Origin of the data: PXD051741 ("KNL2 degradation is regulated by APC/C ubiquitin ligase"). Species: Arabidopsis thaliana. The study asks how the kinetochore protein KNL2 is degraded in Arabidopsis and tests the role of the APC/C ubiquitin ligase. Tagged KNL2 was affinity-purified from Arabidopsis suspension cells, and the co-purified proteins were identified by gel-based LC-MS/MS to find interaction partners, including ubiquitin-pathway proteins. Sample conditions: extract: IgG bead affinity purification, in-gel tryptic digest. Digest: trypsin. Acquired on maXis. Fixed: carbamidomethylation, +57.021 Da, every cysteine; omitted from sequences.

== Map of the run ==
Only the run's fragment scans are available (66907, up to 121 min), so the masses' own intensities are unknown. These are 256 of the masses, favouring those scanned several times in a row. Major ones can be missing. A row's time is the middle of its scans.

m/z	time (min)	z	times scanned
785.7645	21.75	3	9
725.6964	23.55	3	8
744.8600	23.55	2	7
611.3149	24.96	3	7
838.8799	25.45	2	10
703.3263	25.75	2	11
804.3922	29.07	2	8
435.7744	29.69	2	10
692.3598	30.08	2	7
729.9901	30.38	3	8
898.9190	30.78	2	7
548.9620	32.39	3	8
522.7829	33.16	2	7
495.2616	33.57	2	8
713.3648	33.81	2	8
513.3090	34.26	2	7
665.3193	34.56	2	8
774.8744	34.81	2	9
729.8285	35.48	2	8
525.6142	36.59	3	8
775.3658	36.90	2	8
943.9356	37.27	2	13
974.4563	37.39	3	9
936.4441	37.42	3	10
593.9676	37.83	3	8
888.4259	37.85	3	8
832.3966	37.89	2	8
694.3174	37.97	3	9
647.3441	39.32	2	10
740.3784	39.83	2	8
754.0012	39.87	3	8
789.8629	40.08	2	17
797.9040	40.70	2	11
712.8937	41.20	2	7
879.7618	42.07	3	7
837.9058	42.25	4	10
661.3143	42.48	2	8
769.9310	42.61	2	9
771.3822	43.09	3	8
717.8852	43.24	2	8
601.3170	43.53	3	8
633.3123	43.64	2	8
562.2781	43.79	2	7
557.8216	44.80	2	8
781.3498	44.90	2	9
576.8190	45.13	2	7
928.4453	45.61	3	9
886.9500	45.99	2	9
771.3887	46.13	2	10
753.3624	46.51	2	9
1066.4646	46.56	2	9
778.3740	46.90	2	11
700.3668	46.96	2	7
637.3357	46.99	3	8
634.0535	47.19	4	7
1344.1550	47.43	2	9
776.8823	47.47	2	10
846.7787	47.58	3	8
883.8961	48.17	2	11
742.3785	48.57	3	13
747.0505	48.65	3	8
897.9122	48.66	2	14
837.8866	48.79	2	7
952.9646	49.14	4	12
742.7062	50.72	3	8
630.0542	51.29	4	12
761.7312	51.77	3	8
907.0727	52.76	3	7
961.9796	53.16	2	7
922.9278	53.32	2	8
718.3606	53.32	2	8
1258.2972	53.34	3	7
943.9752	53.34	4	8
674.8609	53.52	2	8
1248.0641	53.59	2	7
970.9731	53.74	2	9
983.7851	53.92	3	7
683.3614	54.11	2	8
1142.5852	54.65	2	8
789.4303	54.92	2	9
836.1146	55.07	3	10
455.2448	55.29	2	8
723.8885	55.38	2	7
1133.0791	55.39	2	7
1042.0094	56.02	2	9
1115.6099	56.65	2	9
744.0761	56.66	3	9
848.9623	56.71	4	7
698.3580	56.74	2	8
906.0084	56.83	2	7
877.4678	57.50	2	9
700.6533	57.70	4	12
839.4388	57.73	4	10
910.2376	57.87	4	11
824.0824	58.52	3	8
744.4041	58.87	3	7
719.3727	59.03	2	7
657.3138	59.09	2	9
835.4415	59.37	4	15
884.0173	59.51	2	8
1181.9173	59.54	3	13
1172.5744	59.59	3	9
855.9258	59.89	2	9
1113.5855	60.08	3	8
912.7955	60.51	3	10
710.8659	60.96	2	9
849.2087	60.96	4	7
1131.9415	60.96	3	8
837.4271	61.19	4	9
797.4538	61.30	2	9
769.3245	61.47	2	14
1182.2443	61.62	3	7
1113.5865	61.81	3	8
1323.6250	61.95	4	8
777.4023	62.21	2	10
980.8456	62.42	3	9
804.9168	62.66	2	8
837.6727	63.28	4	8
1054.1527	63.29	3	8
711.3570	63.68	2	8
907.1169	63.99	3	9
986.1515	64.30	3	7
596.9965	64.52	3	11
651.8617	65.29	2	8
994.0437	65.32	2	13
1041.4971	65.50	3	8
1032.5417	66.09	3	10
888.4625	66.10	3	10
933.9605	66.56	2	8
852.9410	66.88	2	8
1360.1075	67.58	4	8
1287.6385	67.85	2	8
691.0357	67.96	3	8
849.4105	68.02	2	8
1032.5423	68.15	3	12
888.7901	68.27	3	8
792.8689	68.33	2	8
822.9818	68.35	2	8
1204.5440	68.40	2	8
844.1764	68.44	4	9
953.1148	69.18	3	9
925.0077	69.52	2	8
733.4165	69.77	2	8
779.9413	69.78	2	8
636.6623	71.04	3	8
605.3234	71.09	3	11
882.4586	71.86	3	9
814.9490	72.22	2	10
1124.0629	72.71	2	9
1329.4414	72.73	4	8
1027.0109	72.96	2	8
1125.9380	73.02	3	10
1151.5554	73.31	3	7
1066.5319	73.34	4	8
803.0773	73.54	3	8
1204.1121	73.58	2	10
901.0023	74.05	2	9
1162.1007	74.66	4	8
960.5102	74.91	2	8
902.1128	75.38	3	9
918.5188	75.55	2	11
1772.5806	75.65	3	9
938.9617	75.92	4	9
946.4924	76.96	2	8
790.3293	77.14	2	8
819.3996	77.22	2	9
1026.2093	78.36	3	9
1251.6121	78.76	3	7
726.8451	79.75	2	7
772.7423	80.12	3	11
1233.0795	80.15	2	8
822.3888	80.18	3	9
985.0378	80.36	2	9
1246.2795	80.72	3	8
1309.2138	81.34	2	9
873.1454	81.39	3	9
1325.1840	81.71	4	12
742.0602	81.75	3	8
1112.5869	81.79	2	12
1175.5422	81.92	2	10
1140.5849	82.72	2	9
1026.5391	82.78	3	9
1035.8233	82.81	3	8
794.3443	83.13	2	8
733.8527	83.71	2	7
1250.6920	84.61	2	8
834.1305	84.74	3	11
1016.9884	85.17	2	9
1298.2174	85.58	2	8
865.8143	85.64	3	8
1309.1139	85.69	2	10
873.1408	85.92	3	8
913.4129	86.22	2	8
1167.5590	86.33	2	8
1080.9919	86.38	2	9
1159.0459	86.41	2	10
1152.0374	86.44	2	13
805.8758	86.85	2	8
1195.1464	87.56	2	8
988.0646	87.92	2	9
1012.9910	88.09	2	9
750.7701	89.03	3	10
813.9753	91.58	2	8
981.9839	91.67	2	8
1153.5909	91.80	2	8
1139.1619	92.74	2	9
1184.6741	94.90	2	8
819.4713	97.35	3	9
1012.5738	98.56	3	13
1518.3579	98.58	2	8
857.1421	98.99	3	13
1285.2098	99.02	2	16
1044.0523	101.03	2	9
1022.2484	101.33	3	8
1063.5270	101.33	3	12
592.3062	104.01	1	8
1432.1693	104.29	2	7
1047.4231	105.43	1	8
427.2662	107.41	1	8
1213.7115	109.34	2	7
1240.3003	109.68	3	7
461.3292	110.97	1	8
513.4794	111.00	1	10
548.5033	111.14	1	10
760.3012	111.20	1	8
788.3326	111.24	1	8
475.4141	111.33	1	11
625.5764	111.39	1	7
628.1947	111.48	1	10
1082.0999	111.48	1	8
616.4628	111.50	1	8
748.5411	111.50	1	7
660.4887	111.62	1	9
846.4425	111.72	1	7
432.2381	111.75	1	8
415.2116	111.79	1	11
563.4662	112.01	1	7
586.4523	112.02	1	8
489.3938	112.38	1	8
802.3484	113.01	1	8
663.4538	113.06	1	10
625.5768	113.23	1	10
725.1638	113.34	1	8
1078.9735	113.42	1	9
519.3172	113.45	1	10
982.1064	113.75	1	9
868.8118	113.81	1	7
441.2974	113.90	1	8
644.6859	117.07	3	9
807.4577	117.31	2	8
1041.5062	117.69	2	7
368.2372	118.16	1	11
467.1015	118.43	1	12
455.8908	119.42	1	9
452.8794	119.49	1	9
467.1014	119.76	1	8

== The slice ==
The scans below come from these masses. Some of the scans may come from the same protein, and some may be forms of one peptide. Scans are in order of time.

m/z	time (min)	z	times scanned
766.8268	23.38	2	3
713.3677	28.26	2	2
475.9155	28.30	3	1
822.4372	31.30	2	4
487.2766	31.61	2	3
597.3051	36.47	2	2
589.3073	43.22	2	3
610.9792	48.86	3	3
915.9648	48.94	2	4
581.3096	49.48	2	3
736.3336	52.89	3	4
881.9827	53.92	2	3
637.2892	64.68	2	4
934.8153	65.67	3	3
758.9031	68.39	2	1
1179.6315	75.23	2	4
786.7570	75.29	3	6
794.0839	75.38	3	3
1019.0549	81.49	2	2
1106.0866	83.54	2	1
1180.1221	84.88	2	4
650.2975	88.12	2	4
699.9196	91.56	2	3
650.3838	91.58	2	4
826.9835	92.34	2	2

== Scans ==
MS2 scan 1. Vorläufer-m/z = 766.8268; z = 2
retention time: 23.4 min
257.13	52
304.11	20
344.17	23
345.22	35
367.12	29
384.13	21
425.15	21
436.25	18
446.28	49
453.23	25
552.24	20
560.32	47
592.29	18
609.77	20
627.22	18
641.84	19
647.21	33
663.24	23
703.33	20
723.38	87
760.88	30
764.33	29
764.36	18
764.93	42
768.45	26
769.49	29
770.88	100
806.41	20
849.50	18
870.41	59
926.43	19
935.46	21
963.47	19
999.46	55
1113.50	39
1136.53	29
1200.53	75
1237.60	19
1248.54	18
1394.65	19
Fragment assignments:
- y3 +VAR, 345.22
- y4 +T, 446.28
- y5 +N, 560.32
- y6 +Y, 723.38
- y7 +M(ox), 870.41
- y8 +E, 999.46
- y9 +N, 1113.50
- y10 +S, 1200.53
- b7, 663.24
- y7-CH4SO, 806.41
- y8-CH4SO, 935.46
- y10-CH4SO, 1136.53
- internal-M(ox)YN, 425.15
Proposed peptide: SGGMSNEM(ox)YNTVAR
Estimated confidence: 0.99

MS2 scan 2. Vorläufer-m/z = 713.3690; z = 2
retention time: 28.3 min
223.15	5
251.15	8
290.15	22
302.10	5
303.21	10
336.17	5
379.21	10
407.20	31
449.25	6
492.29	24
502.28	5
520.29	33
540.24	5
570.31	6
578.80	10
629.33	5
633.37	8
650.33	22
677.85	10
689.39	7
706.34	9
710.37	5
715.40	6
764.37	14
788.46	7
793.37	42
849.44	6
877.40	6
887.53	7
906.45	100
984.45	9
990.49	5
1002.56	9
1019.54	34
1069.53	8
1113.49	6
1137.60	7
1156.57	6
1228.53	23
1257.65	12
Fragment assignments:
- y2 +DR, 290.15
- y6, 706.34
- y7 +S, 793.37
- y8 +I, 906.45
- y9 +I, 1019.54
- y10 2+ +H, 578.80
- y11 +T, 1257.65
- y11 2+, 629.33
- y12 2+ +P, 677.85
- b4, 407.20
- b5 +I, 520.29
- b6 +I, 633.37
- b5-H2O, 502.28
- a4, 379.21
- a5, 492.29
- internal-HI-CO, 223.15
- internal-HI, 251.15
- internal-PTH, 336.17
- internal-PTHI, 449.25
Proposed peptide: APTHIISTISDDR
Estimated confidence: 0.99
Another precursor seems to contribute: STVHDVVLVGGSTR/2 at m/z 713.89, with b5 540.24, y7 689.39, y8 788.46, y9 887.53, y10 1002.56

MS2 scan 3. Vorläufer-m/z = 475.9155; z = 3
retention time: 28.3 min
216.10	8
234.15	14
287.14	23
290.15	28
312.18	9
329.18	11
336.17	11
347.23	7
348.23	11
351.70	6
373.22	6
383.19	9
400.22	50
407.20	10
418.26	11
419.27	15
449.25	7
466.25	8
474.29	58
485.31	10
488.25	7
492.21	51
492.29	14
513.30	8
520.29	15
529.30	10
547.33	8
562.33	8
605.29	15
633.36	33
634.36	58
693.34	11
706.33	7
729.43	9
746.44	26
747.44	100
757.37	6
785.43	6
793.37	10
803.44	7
Same neutral mass as scan 2, at another charge and at about the same time. Shared peaks include scan 2's b4, b5, y2, y6 and y7.
Fragment assignments:
- y2 +DR, 290.15
- y4 +SD, 492.21
- y5 +I, 605.29
- y6 +T, 706.33
- y7 +S, 793.37
- b4, 407.20
- b5 +I, 520.29
- b7-H2O 2+, 351.70
- b8-H2O, 803.44
- a5, 492.29
- internal-PTH, 336.17
- internal-PTHI, 449.25
- internal-PTHII, 562.33
Proposed peptide: APTHIISTISDDR
Estimated confidence: 0.99

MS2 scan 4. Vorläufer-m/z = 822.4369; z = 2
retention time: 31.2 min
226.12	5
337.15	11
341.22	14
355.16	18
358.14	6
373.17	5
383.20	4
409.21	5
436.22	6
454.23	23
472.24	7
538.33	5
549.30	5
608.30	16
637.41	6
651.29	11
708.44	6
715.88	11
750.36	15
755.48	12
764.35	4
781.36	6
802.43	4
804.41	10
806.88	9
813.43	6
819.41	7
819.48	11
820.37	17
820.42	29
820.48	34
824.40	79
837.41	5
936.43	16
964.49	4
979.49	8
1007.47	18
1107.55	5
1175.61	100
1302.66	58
Fragment assignments:
- y6, 651.29
- y7 +V, 750.36
- y8 +W, 936.43
- y9 +A, 1007.47
- y12 +PVV, 1302.66
- y13 2+ +K, 715.88
- b5, 538.33
- b6 +V, 637.41
- b7 +A, 708.44
- p-H2O 2+, 813.43
Proposed peptide: VNKPVVAWVSGTCAR
Estimated confidence: 0.99

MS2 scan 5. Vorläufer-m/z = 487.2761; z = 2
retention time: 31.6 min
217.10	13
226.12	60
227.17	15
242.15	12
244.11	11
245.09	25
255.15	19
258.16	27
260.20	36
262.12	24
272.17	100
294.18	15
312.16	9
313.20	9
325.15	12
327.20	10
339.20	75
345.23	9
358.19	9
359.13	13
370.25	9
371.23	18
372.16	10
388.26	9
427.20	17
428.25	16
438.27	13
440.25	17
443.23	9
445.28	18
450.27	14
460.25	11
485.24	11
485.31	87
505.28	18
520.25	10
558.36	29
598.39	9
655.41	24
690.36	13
Fragment assignments:
- y2 +IK, 260.20
- y3 +Q, 388.26
- y4 +P, 485.31
- y5 +I, 598.39
- b2 +FN, 262.12
- y3-NH3, 371.23
- b2-NH3, 245.09
- b3-NH3, 359.13
- internal-IPQ, 339.20
Proposed peptide: FNNIPQIK
Estimated confidence: 0.90

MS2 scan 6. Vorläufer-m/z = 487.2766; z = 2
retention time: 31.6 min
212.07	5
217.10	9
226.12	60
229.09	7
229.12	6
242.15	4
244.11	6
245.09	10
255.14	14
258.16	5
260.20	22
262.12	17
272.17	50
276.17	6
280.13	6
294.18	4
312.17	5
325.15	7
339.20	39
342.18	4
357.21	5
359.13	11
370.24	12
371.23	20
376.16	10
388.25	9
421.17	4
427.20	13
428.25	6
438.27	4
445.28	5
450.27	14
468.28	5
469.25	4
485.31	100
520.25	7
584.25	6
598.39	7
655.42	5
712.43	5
The same precursor as scan 5 and at about the same time. The peaks in common include scan 5's b2, y2, y3, y4 and y5.
Fragment assignments:
- y2 +IK, 260.20
- y3 +Q, 388.25
- y4 +P, 485.31
- y5 +I, 598.39
- y6 +N, 712.43
- b2 +FN, 262.12
- b3 +N, 376.16
- y3-H2O, 370.24
- y3-NH3, 371.23
- y4-NH3, 468.28
- b2-H2O, 244.11
- b2-NH3, 245.09
- b3-NH3, 359.13
- internal-PQ, 226.12
- internal-NN, 229.09
- internal-IPQ, 339.20
- internal-NNI, 342.18
Proposed peptide: FNNIPQIK
Estimated confidence: 0.90

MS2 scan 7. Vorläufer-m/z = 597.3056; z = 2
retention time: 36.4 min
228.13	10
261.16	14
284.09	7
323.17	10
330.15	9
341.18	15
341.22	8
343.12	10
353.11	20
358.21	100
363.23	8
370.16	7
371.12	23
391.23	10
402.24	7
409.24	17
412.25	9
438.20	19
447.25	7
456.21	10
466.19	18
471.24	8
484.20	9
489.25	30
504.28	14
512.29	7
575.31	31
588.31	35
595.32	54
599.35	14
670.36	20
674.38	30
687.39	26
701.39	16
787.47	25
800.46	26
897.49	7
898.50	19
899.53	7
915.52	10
Fragment assignments:
- y4, 402.24
- y6 +GE, 588.31
- y7 +L, 701.39
- y8 +V, 800.46
- y9 +V, 899.53
- b3-CH4SO, 330.15
Proposed peptide: M(ox)M(ox)VVLGELGGR
Estimated confidence: 0.90

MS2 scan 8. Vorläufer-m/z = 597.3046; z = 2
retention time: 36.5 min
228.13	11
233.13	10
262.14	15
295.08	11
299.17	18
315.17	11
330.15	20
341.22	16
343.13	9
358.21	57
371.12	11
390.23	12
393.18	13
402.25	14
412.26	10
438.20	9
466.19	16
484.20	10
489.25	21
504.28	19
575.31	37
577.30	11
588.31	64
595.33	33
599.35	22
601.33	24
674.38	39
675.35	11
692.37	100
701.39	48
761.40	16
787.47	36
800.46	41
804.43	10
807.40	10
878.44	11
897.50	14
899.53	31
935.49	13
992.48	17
Same precursor as scan 7 and at about the same time. The peaks in common include that scan's y4, y6, y7, y8 and y9.
Fragment assignments:
- y4, 402.25
- y6 +GE, 588.31
- y7 +L, 701.39
- y8 +V, 800.46
- y9 +V, 899.53
- b2 +M(ox)M(ox), 295.08
- b3-CH4SO, 330.15
- internal-LGG, 228.13
Proposed peptide: M(ox)M(ox)VVLGELGGR
Estimated confidence: 0.99

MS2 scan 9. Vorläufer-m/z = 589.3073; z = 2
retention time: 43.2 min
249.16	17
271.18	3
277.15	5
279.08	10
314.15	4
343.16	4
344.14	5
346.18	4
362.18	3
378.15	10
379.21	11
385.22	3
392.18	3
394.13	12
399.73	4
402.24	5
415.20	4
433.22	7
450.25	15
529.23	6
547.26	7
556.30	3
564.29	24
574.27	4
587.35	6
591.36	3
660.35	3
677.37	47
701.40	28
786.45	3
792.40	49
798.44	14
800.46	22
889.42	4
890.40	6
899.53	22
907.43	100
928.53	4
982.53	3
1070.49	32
Fragment assignments:
- y4, 402.24
- y7 +LGE, 701.40
- y8 +V, 800.46
- y9 +V, 899.53
- b2 +MM(ox), 279.08
- b3 +V, 378.15
- y4-NH3, 385.22
- b3-CH4SO, 314.15
Proposed peptide: MM(ox)VVLGELGGR
Estimated confidence: 0.50
Other candidates: M(ox)MVVLGELGGR - 0.40

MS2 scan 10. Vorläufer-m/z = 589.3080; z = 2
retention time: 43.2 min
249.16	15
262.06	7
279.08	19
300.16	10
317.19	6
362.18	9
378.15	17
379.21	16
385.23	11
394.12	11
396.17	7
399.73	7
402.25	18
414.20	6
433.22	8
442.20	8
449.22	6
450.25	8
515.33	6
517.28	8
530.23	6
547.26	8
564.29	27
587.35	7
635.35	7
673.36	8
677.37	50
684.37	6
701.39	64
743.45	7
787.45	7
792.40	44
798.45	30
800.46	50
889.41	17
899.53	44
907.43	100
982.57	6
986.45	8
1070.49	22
Relative to scan 8, this peptide measures about 15.99 Da lighter. Recurring here: scan 8's y4, y7, y8 and y9. Shifted by that mass: scan 8's b2 to 279.08.
Fragment assignments:
- y4, 402.25
- y7 +LGE, 701.39
- y8 +V, 800.46
- y9 +V, 899.53
- b2 +MM(ox), 279.08
- b3 +V, 378.15
- y7-NH3, 684.37
- y10-CH4SO, 982.57
- internal-LGE, 300.16
Proposed peptide: MM(ox)VVLGELGGR
Estimated confidence: 0.75
Other candidates: M(ox)MVVLGELGGR - 0.15

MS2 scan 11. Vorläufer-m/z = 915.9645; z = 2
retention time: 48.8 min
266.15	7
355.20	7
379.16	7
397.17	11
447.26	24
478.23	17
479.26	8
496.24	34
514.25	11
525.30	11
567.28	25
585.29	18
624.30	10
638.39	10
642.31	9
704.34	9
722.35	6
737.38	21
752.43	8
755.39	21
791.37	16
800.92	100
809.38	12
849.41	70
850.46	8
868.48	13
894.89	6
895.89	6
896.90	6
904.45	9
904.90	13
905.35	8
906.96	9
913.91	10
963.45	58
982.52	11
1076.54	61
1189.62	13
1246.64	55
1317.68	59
Fragment assignments:
- y4, 479.26
- y8, 849.41
- y9 +N, 963.45
- y10 +I, 1076.54
- y11 +I, 1189.62
- y12 +G, 1246.64
- y13 +A, 1317.68
- y16 2+ +PSV, 800.92
- b5, 514.25
- b6 +A, 585.29
- b7 +G, 642.31
- b8 +I, 755.39
- b9 +I, 868.48
- b10 +N, 982.52
- b4-H2O, 397.17
- b5-H2O, 496.24
- b6-H2O, 567.28
- b7-H2O, 624.30
- b8-H2O, 737.38
- b9-H2O, 850.46
- p-H2O 2+, 906.96
- internal-PSVA, 355.20
- internal-PSVAGI, 525.30
Proposed peptide: ETPSVAGIINPGSEGFQK
Estimated confidence: 0.90

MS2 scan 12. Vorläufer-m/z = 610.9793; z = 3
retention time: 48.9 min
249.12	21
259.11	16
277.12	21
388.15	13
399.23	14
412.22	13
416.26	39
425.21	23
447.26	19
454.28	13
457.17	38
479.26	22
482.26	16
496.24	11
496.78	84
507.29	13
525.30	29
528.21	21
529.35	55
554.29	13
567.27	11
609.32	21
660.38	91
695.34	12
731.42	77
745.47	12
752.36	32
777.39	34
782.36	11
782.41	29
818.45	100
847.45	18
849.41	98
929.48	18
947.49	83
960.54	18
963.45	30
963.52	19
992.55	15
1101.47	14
Same neutral mass as scan 11, in a different charge state and at about the same time. The peaks in common include scan 11's y4, y8 and y9.
Fragment assignments:
- y4, 479.26
- y6 +SE, 695.34
- y7 +G, 752.36
- y8 +P, 849.41
- y8 2+, 425.21
- y9 +N, 963.45
- b5-H2O, 496.24
- b6-H2O, 567.27
Proposed peptide: ETPSVAGIINPGSEGFQK
Estimated confidence: 0.90

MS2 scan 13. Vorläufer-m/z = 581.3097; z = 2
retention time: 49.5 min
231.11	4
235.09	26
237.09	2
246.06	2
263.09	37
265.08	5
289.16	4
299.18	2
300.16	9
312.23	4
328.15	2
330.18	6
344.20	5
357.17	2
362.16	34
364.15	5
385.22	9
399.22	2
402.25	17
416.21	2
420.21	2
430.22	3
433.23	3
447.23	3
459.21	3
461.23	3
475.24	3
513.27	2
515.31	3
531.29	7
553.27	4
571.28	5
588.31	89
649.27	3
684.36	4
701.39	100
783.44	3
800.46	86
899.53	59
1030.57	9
Relative to scan 8, this peptide measures about 31.99 Da lighter. Recurring here: that scan's y4, y6, y7, y8 and y9. Shifted by that mass: scan 8's b2 to 263.09.
Fragment assignments:
- y3 +GGR, 289.16
- y4 +L, 402.25
- y5 +E, 531.29
- y6 +G, 588.31
- y7 +L, 701.39
- y8 +V, 800.46
- y9 +V, 899.53
- y10 +M, 1030.57
- b2 +MM, 263.09
- b3 +V, 362.16
- b4 +V, 461.23
- y4-NH3, 385.22
- y6-NH3, 571.28
- y7-NH3, 684.36
- y8-NH3, 783.44
- a2, 235.09
- a4, 433.23
- internal-MV, 231.11
- internal-LGE, 300.16
- internal-VVL, 312.23
- internal-MVV, 330.18
- internal-VLGE, 399.22
Proposed peptide: MMVVLGELGGR
Estimated confidence: 0.99

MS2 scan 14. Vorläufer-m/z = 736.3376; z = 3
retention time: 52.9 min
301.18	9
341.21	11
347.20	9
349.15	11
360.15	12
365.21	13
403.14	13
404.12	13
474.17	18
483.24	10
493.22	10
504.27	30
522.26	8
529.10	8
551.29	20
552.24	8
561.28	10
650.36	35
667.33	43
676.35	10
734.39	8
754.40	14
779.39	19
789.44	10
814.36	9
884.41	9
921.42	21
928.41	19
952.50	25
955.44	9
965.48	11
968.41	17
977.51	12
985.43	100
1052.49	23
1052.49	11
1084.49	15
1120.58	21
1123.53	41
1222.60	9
Fragment assignments: no assignments
Proposed peptide: not identified

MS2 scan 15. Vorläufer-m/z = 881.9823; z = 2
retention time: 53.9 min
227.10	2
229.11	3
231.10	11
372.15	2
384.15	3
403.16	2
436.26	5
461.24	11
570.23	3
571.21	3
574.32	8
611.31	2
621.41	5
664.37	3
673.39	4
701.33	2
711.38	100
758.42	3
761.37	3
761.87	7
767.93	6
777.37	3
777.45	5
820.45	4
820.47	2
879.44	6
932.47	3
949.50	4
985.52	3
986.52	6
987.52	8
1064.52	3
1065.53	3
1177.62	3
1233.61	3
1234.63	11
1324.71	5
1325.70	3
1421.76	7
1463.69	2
Fragment assignments:
- y9, 986.52
- y12 +PQI, 1324.71
- y13 +P, 1421.76
- y13 2+, 711.38
- y14 2+ +I, 767.93
- b2 +EV, 229.11
- b6, 664.37
- b7 +I, 777.45
- b9-H2O, 985.52
- internal-PE, 227.10
- internal-IPPQ, 436.26
Proposed peptide: EVIPPQIPEDLNSAIK
Estimated confidence: 0.90

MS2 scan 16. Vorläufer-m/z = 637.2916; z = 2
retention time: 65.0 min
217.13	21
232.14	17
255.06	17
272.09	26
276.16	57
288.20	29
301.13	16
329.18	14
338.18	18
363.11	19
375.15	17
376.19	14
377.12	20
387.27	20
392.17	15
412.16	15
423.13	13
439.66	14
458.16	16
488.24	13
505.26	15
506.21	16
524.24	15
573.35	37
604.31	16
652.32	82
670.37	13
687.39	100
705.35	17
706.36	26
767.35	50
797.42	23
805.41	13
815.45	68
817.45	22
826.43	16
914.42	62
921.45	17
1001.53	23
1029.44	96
Fragment assignments:
- y2 +GR, 232.14
- y3 +C, 392.17
- y4 +L, 505.26
- y5 +F, 652.32
- y6 +D, 767.35
- y7 +F, 914.42
- y8 +D, 1029.44
- y3-NH3, 375.15
- a2, 217.13
- internal-LDF, 376.19
Proposed peptide: MLDFDFLCGR
Estimated confidence: 0.99

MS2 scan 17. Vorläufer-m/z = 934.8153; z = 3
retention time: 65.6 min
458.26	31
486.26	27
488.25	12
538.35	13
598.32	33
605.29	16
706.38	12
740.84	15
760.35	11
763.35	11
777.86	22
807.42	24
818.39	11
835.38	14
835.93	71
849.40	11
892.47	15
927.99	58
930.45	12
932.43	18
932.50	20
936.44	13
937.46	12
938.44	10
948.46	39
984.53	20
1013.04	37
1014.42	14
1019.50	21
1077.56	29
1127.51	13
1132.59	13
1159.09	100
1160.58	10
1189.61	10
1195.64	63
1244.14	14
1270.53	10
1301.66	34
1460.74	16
Fragment assignments:
- y4, 538.35
- y11, 1195.64
- y11 2+, 598.32
- y15 2+, 807.42
- y16 2+ +G, 835.93
- y17 2+ +I, 892.47
- y18 2+ +A, 927.99
- y19 2+ +I, 984.53
- y20 2+ +G, 1013.04
- y21 2+ +E, 1077.56
- y22 2+ +Y, 1159.09
- y24 2+ +GI, 1244.14
- y25 2+ +D, 1301.66
- b5, 486.26
- b8 +YEG, 835.38
- b9 +I, 948.46
- b10 +A, 1019.50
- b11 +I, 1132.59
- b12 +G, 1189.61
- b15 +GDV, 1460.74
- b7-H2O, 760.35
- b9-H2O, 930.45
- a5, 458.26
Proposed peptide: VTDGIYEGIAIGGDVFPGSTLSDHILR
Estimated confidence: 0.99

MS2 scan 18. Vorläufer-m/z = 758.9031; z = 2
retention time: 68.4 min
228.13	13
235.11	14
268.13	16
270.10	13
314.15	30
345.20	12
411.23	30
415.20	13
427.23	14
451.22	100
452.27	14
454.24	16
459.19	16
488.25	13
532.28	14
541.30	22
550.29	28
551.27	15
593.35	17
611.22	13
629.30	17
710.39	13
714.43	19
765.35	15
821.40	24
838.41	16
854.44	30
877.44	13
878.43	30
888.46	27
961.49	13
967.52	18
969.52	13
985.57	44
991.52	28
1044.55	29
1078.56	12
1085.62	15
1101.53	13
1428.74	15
Fragment assignments:
- y4, 451.22
- y5 +V, 550.29
- b3 +NQA, 314.15
- b4 +L, 427.23
- b9, 854.44
- b10 +I, 967.52
- y2-H2O, 235.11
Proposed peptide: NQALIDAGAIVPTSF
Estimated confidence: 0.90

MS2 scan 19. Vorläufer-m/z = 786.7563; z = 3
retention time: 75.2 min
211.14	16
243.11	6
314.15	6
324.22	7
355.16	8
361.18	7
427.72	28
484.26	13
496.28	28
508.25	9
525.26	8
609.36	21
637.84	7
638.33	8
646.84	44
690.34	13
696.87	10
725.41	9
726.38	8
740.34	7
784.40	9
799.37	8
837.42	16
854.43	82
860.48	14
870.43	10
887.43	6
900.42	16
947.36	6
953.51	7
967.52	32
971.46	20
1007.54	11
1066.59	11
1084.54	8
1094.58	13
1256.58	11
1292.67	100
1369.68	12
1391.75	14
Relative to scan 18, the neutral mass is about 841.46 Da heavier. Recurring here: scan 18's b3, b9 and b10. Shifted by that mass: that scan's y4 to 1292.67 (y12 here), y5 to 1391.75 (y13 here).
Fragment assignments:
- y8, 860.48
- y9 +F, 1007.54
- y10 +S, 1094.58
- y12 +PT, 1292.67
- y12 2+, 646.84
- y13 +V, 1391.75
- b2 +NQ, 243.11
- b3 +A, 314.15
- b7, 726.38
- b9 +GA, 854.43
- b10 +I, 967.52
- b11 +V, 1066.59
- y12-H2O 2+, 637.84
- b6-NH3, 638.33
- b9-NH3, 837.42
Proposed peptide: NQALIDAGAIVPTSFEALESAIK
Estimated confidence: 0.90

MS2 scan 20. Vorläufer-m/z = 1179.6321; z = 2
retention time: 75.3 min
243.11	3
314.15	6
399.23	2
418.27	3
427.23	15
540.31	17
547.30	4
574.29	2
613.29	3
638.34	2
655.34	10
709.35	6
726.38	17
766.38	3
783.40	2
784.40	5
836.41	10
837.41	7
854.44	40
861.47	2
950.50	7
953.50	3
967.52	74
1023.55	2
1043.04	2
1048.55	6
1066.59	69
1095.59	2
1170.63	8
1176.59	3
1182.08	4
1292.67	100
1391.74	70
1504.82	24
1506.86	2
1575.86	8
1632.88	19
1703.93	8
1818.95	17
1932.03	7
The same neutral mass as scan 19, at another charge and at about the same time. Recurring here: that scan's b3, b7, b9, b10, b11, y12 and y13.
Fragment assignments:
- y4, 418.27
- y5 +E, 547.30
- y12, 1292.67
- y13 +V, 1391.74
- y14 +I, 1504.82
- y15 +A, 1575.86
- y16 +G, 1632.88
- y17 +A, 1703.93
- y18 +D, 1818.95
- y19 +I, 1932.03
- b3 +NQA, 314.15
- b4 +L, 427.23
- b5 +I, 540.31
- b6 +D, 655.34
- b7 +A, 726.38
- b8 +G, 783.40
- b9 +A, 854.44
- b10 +I, 967.52
- b11 +V, 1066.59
- b7-NH3, 709.35
- b9-NH3, 837.41
- a4, 399.23
- p-H2O 2+, 1170.63
Proposed peptide: NQALIDAGAIVPTSFEALESAIK
Estimated confidence: 0.99

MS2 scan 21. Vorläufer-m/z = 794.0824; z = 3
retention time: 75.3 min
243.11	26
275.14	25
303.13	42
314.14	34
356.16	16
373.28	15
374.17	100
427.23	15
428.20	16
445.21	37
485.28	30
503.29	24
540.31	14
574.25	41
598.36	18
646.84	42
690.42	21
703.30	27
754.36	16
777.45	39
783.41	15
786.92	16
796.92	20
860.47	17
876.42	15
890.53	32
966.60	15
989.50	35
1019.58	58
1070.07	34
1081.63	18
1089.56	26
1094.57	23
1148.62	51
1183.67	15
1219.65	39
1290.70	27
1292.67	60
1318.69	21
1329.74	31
Fragment assignments:
- y8, 860.47
- y10 +SF, 1094.57
- y12 +PT, 1292.67
- y12 2+, 646.84
- b2 +NQ, 243.11
- b3 +A, 314.14
- b4 +L, 427.23
- b5 +I, 540.31
- b9, 876.42
- b10 +I, 989.50
Proposed peptide: NQALIDAGAIVPTSFEALESAIK plus a sodium ion in place of a proton (+21.982 Da), site not determined
Estimated confidence: 0.40

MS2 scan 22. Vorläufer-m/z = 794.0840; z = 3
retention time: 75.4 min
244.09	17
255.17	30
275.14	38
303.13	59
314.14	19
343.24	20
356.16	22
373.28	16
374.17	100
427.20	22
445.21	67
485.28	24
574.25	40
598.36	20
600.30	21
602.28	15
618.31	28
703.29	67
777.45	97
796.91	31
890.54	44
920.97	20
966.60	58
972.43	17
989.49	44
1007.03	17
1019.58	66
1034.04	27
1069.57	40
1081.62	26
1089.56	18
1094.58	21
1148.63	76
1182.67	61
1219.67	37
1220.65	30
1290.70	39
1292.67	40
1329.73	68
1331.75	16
Fragment assignments:
- y10, 1094.58
- y12 +PT, 1292.67
- y18 2+, 920.97
- y20 2+ +LI, 1034.04
- y21 2+ +A, 1069.57
- b3 +NQA, 314.14
- b10, 989.49
Proposed peptide: NQALIDAGAIVPTSFEALESAIK, carrying a sodium ion in place of a proton (+21.982 Da) at an undetermined site
Estimated confidence: 0.40

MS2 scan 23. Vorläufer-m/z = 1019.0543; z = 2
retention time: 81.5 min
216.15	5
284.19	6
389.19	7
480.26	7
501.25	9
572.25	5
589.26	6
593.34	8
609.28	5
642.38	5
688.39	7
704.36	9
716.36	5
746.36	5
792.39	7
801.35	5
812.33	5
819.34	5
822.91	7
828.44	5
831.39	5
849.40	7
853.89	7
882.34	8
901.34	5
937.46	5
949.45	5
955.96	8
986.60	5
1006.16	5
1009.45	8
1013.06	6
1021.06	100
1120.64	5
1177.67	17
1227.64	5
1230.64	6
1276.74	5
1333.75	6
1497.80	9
Fragment assignments:
- y3 +WFK, 480.26
- y4 +L, 593.34
- y9, 1120.64
- y10 +G, 1177.67
- y11 +V, 1276.74
- y12 +G, 1333.75
- b6, 704.36
- b12-NH3, 1227.64
Proposed peptide: IIEQGYGVGDVISLLWFK
Estimated confidence: 0.90

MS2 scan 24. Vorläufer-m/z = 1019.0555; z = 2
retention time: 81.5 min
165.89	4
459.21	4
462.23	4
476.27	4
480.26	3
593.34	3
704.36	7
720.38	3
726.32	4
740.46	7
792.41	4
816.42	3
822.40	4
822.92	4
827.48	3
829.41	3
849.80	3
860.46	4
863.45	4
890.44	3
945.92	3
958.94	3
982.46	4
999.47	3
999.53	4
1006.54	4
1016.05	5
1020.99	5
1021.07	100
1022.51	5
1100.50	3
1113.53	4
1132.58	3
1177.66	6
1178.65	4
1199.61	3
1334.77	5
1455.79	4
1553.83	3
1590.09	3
The same precursor as scan 23 and at about the same time. Shared peaks include that scan's b6, y3, y4 and y10.
Fragment assignments:
- y3 +WFK, 480.26
- y4 +L, 593.34
- y10, 1177.66
- y14, 1553.83
- b6, 704.36
- b8 +GV, 860.46
Proposed peptide: IIEQGYGVGDVISLLWFK
Estimated confidence: 0.80

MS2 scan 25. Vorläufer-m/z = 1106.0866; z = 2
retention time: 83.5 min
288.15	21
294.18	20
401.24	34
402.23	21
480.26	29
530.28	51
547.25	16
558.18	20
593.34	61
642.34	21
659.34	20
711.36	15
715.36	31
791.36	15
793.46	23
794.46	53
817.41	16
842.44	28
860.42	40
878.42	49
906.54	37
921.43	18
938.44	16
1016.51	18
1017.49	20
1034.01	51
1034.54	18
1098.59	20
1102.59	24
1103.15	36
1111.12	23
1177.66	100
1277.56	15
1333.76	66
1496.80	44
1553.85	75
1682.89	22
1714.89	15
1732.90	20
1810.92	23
Relative to scan 23, this peptide measures about 174.06 Da heavier. Shared peaks include scan 23's y3, y4, y10 and y12. Moved by the same mass: scan 23's b6 to 878.42 (b8 here).
Fragment assignments:
- y2 +FK, 294.18
- y3 +W, 480.26
- y4 +L, 593.34
- y6 +SL, 793.46
- y7 +I, 906.54
- y10 +GDV, 1177.66
- y12 +GV, 1333.76
- y13 +Y, 1496.80
- y14 +G, 1553.85
- y16 +EQ, 1810.92
- b3 +SSI, 288.15
- b4 +I, 401.24
- b5 +E, 530.28
- b7 +QG, 715.36
- b8 +Y, 878.42
- b8-H2O, 860.42
- b10-H2O, 1016.51
- b10-NH3, 1017.49
- b17-NH3, 1714.89
Proposed peptide: SSIIEQGYGVGDVISLLWFK
Estimated confidence: 0.99

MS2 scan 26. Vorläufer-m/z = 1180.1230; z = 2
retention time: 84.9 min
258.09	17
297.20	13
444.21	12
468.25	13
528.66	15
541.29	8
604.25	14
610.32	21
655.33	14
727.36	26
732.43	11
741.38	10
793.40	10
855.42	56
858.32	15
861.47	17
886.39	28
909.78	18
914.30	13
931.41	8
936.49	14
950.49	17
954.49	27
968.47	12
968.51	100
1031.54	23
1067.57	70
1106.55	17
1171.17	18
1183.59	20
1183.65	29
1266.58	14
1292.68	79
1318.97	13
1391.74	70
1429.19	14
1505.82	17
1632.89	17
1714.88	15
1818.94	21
Against scan 20, the neutral mass is about 0.98 Da heavier. Shared peaks include that scan's y12, y13, y16 and y18. Shifted by that mass: that scan's b5 to 541.29, b7 to 727.36, b9 to 855.42, b10 to 968.51, b11 to 1067.57.
Fragment assignments:
- y12, 1292.68
- y13 +V, 1391.74
- y16 +GAI, 1632.89
- y18 +DA, 1818.94
- b5, 541.29
- b7 +DA, 727.36
- b9 +GA, 855.42
- b10 +I, 968.51
- b11 +V, 1067.57
- b10-H2O, 950.49
Proposed peptide: N(deam)QALIDAGAIVPTSFEALESAIK
Estimated confidence: 0.55

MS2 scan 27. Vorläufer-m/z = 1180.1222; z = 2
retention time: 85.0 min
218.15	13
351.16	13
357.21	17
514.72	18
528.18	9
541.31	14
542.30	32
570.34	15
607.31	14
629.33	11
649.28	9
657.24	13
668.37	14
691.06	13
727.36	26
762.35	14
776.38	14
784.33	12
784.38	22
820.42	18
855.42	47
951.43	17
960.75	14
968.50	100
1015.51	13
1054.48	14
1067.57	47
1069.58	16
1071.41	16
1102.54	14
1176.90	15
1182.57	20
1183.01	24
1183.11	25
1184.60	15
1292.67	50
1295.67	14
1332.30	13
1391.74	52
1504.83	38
Relative to scan 20, this peptide measures about 0.98 Da heavier. The peaks in common include scan 20's y12, y13 and y14. Moved by the same mass: that scan's b7 to 727.36, b8 to 784.38, b9 to 855.42, b10 to 968.50, b11 to 1067.57.
Fragment assignments:
- y12, 1292.67
- y13 +V, 1391.74
- y14 +I, 1504.83
- b7, 727.36
- b8 +G, 784.38
- b9 +A, 855.42
- b10 +I, 968.50
- b11 +V, 1067.57
Proposed peptide: N(deam)QALIDAGAIVPTSFEALESAIK
Estimated confidence: 0.85

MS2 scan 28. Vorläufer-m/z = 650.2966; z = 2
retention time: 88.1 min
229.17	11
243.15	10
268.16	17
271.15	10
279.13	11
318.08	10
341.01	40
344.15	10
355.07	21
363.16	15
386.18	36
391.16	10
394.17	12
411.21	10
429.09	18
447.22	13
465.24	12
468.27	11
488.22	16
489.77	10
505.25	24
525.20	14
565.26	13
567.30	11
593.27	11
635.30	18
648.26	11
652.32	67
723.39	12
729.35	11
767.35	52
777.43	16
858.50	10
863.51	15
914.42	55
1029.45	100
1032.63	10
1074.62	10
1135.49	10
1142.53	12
Against scan 16, this peptide measures about 26.01 Da heavier. Recurring here: scan 16's y4, y5, y6, y7 and y8.
Fragment assignments:
- y4, 505.25
- y5 +F, 652.32
- y6 +D, 767.35
- y7 +F, 914.42
- y8 +D, 1029.45
- y9 +L, 1142.53
- b2 +(+26)-ML, 271.15
- b3 +D, 386.18
- b5 +FD, 648.26
- y4-NH3, 488.22
- y5-NH3, 635.30
- a2, 243.15
- internal-DFDF, 525.20
Proposed peptide: (+26)-MLDFDFLCGR
Estimated confidence: 0.85

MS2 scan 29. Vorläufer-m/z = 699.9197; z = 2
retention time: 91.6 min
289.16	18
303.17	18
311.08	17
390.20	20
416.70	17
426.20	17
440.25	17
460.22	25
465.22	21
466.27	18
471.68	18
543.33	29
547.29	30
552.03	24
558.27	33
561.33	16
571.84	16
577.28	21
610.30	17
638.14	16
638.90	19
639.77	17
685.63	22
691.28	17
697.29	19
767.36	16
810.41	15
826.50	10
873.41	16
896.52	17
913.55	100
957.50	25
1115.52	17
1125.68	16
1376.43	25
Fragment assignments:
- y5, 543.33
- y8 +GLL, 826.50
- y9 +S, 913.55
- y11 +LV, 1125.68
- y9-NH3, 896.52
Proposed peptide: VSSLVSGLLTIGPR
Estimated confidence: 0.75

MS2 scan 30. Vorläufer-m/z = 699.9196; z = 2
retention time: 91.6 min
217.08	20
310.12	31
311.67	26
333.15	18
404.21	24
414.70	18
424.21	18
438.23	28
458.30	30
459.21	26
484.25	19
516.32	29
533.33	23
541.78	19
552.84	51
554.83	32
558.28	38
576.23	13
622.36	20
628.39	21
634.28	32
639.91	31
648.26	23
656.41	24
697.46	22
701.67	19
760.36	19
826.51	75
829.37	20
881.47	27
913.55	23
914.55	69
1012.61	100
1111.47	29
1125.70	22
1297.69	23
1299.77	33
Fragment assignments:
- y6, 656.41
- y8 +GL, 826.51
- y9 +S, 913.55
- y10 +V, 1012.61
- y11 +L, 1125.70
- y13 +SS, 1299.77
Proposed peptide: VSSLVSGLLTIGPR
Estimated confidence: 0.90

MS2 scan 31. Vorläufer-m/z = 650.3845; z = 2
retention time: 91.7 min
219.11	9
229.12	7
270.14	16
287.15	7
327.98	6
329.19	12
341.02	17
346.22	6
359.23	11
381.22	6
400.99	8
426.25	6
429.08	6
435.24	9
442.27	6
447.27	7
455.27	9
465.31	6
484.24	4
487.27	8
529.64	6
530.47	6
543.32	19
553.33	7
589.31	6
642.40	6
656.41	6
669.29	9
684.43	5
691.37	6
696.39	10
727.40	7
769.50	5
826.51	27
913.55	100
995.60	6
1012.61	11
Relative to scan 30, the neutral mass is about 99.07 Da lighter. Recurring here: that scan's y6, y8, y9 and y10.
Fragment assignments:
- y3 +GPR, 329.19
- y4 +I, 442.27
- y5 +T, 543.32
- y6 +L, 656.41
- y7 +L, 769.50
- y8 +G, 826.51
- y9 +S, 913.55
- y10 +V, 1012.61
- y10-NH3, 995.60
- b3-H2O, 270.14
Proposed peptide: SSLVSGLLTIGPR
Estimated confidence: 0.99

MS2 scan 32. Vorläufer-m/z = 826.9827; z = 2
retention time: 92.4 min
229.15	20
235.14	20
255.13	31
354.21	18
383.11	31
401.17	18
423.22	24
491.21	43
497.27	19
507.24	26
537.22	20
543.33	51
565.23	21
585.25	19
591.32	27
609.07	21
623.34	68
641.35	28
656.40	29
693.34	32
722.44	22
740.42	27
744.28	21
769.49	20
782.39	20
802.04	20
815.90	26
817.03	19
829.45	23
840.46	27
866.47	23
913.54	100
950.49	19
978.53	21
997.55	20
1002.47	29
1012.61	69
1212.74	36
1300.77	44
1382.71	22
Relative to scan 31, this peptide measures about 353.20 Da heavier. Recurring here: that scan's y5, y6, y7, y9 and y10.
Fragment assignments:
- y5, 543.33
- y6 +L, 656.40
- y7 +L, 769.49
- y9 +SG, 913.54
- y10 +V, 1012.61
- y12 +SL, 1212.74
- b2 +(+26)-DL, 255.13
- b3 +V, 354.21
- b6 +SSL, 641.35
- b7 +V, 740.42
- b10 +SGL, 997.55
- b4-H2O, 423.22
- b6-H2O, 623.34
- b9-H2O, 866.47
Proposed peptide: (+26)-DLVSSLVSGLLTIGPR
Estimated confidence: 0.85

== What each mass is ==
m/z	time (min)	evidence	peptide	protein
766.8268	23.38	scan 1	SGGMSNEM(ox)YNTVAR	ACLB-2
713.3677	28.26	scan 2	APTHIISTISDDR	ACLB-2 (or a close relative)
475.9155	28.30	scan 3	APTHIISTISDDR	ACLB-2 (or a close relative)
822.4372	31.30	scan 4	VNKPVVAWVSGTCAR	ACLB-2
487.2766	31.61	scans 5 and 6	FNNIPQIK	ACLB-2 (or a close relative)
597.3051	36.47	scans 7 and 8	M(ox)M(ox)VVLGELGGR	ACLB-2
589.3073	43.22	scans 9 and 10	MM(ox)VVLGELGGR (site uncertain)	ACLB-2
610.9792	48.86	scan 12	ETPSVAGIINPGSEGFQK	ACLB-2 (or a close relative)
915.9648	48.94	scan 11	ETPSVAGIINPGSEGFQK	ACLB-2 (or a close relative)
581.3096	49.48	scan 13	MMVVLGELGGR	ACLB-2
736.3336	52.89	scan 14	unknown	-
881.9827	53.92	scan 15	EVIPPQIPEDLNSAIK	ACLB-2
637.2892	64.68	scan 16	MLDFDFLCGR	ACLB-2 (or a close relative)
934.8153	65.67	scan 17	VTDGIYEGIAIGGDVFPGSTLSDHILR	ACLB-2 (or a close relative)
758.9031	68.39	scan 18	NQALIDAGAIVPTSF	ACLB-2
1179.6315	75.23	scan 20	NQALIDAGAIVPTSFEALESAIK	ACLB-2
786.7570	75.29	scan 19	NQALIDAGAIVPTSFEALESAIK	ACLB-2
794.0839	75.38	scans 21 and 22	NQALIDAGAIVPTSFEALESAIK with a sodium ion in place of a proton (+21.982 Da) (unlocalised) (only a guess)	ACLB-2, if the peptide is right
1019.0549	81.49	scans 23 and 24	IIEQGYGVGDVISLLWFK	ACLB-2 (or a close relative)
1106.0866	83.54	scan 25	SSIIEQGYGVGDVISLLWFK	ACLB-2 (or a close relative)
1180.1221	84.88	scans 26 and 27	N(deam)QALIDAGAIVPTSFEALESAIK	ACLB-2
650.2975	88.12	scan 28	(+26)-MLDFDFLCGR	ACLB-2 (or a close relative)
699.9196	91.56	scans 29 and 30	VSSLVSGLLTIGPR	ACLB-2 (or a close relative)
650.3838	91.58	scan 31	SSLVSGLLTIGPR	ACLB-2 (or a close relative)
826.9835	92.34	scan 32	(+26)-DLVSSLVSGLLTIGPR	ACLB-2 (or a close relative)

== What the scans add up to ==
- Scans 1, 2, 3, 4, 5, 6, 7, 8, 9, 10, 11, 12, 13, 15, 16, 17, 18, 19, 20, 23, 25, 27, 28, 30, 31 and 32: 16 peptides of ATP-citrate synthase beta chain protein 2 (ACLB-2, Q9FGX1). These scans cover residues 26-53, 176-235, 249-263, 289-311, 328-343, 349-361, 373-392 and 432-447 of its 608 residues. 10 of the peptides could also come from a close relative. Scans 21, 22, 24, 26 and 29 may belong here too.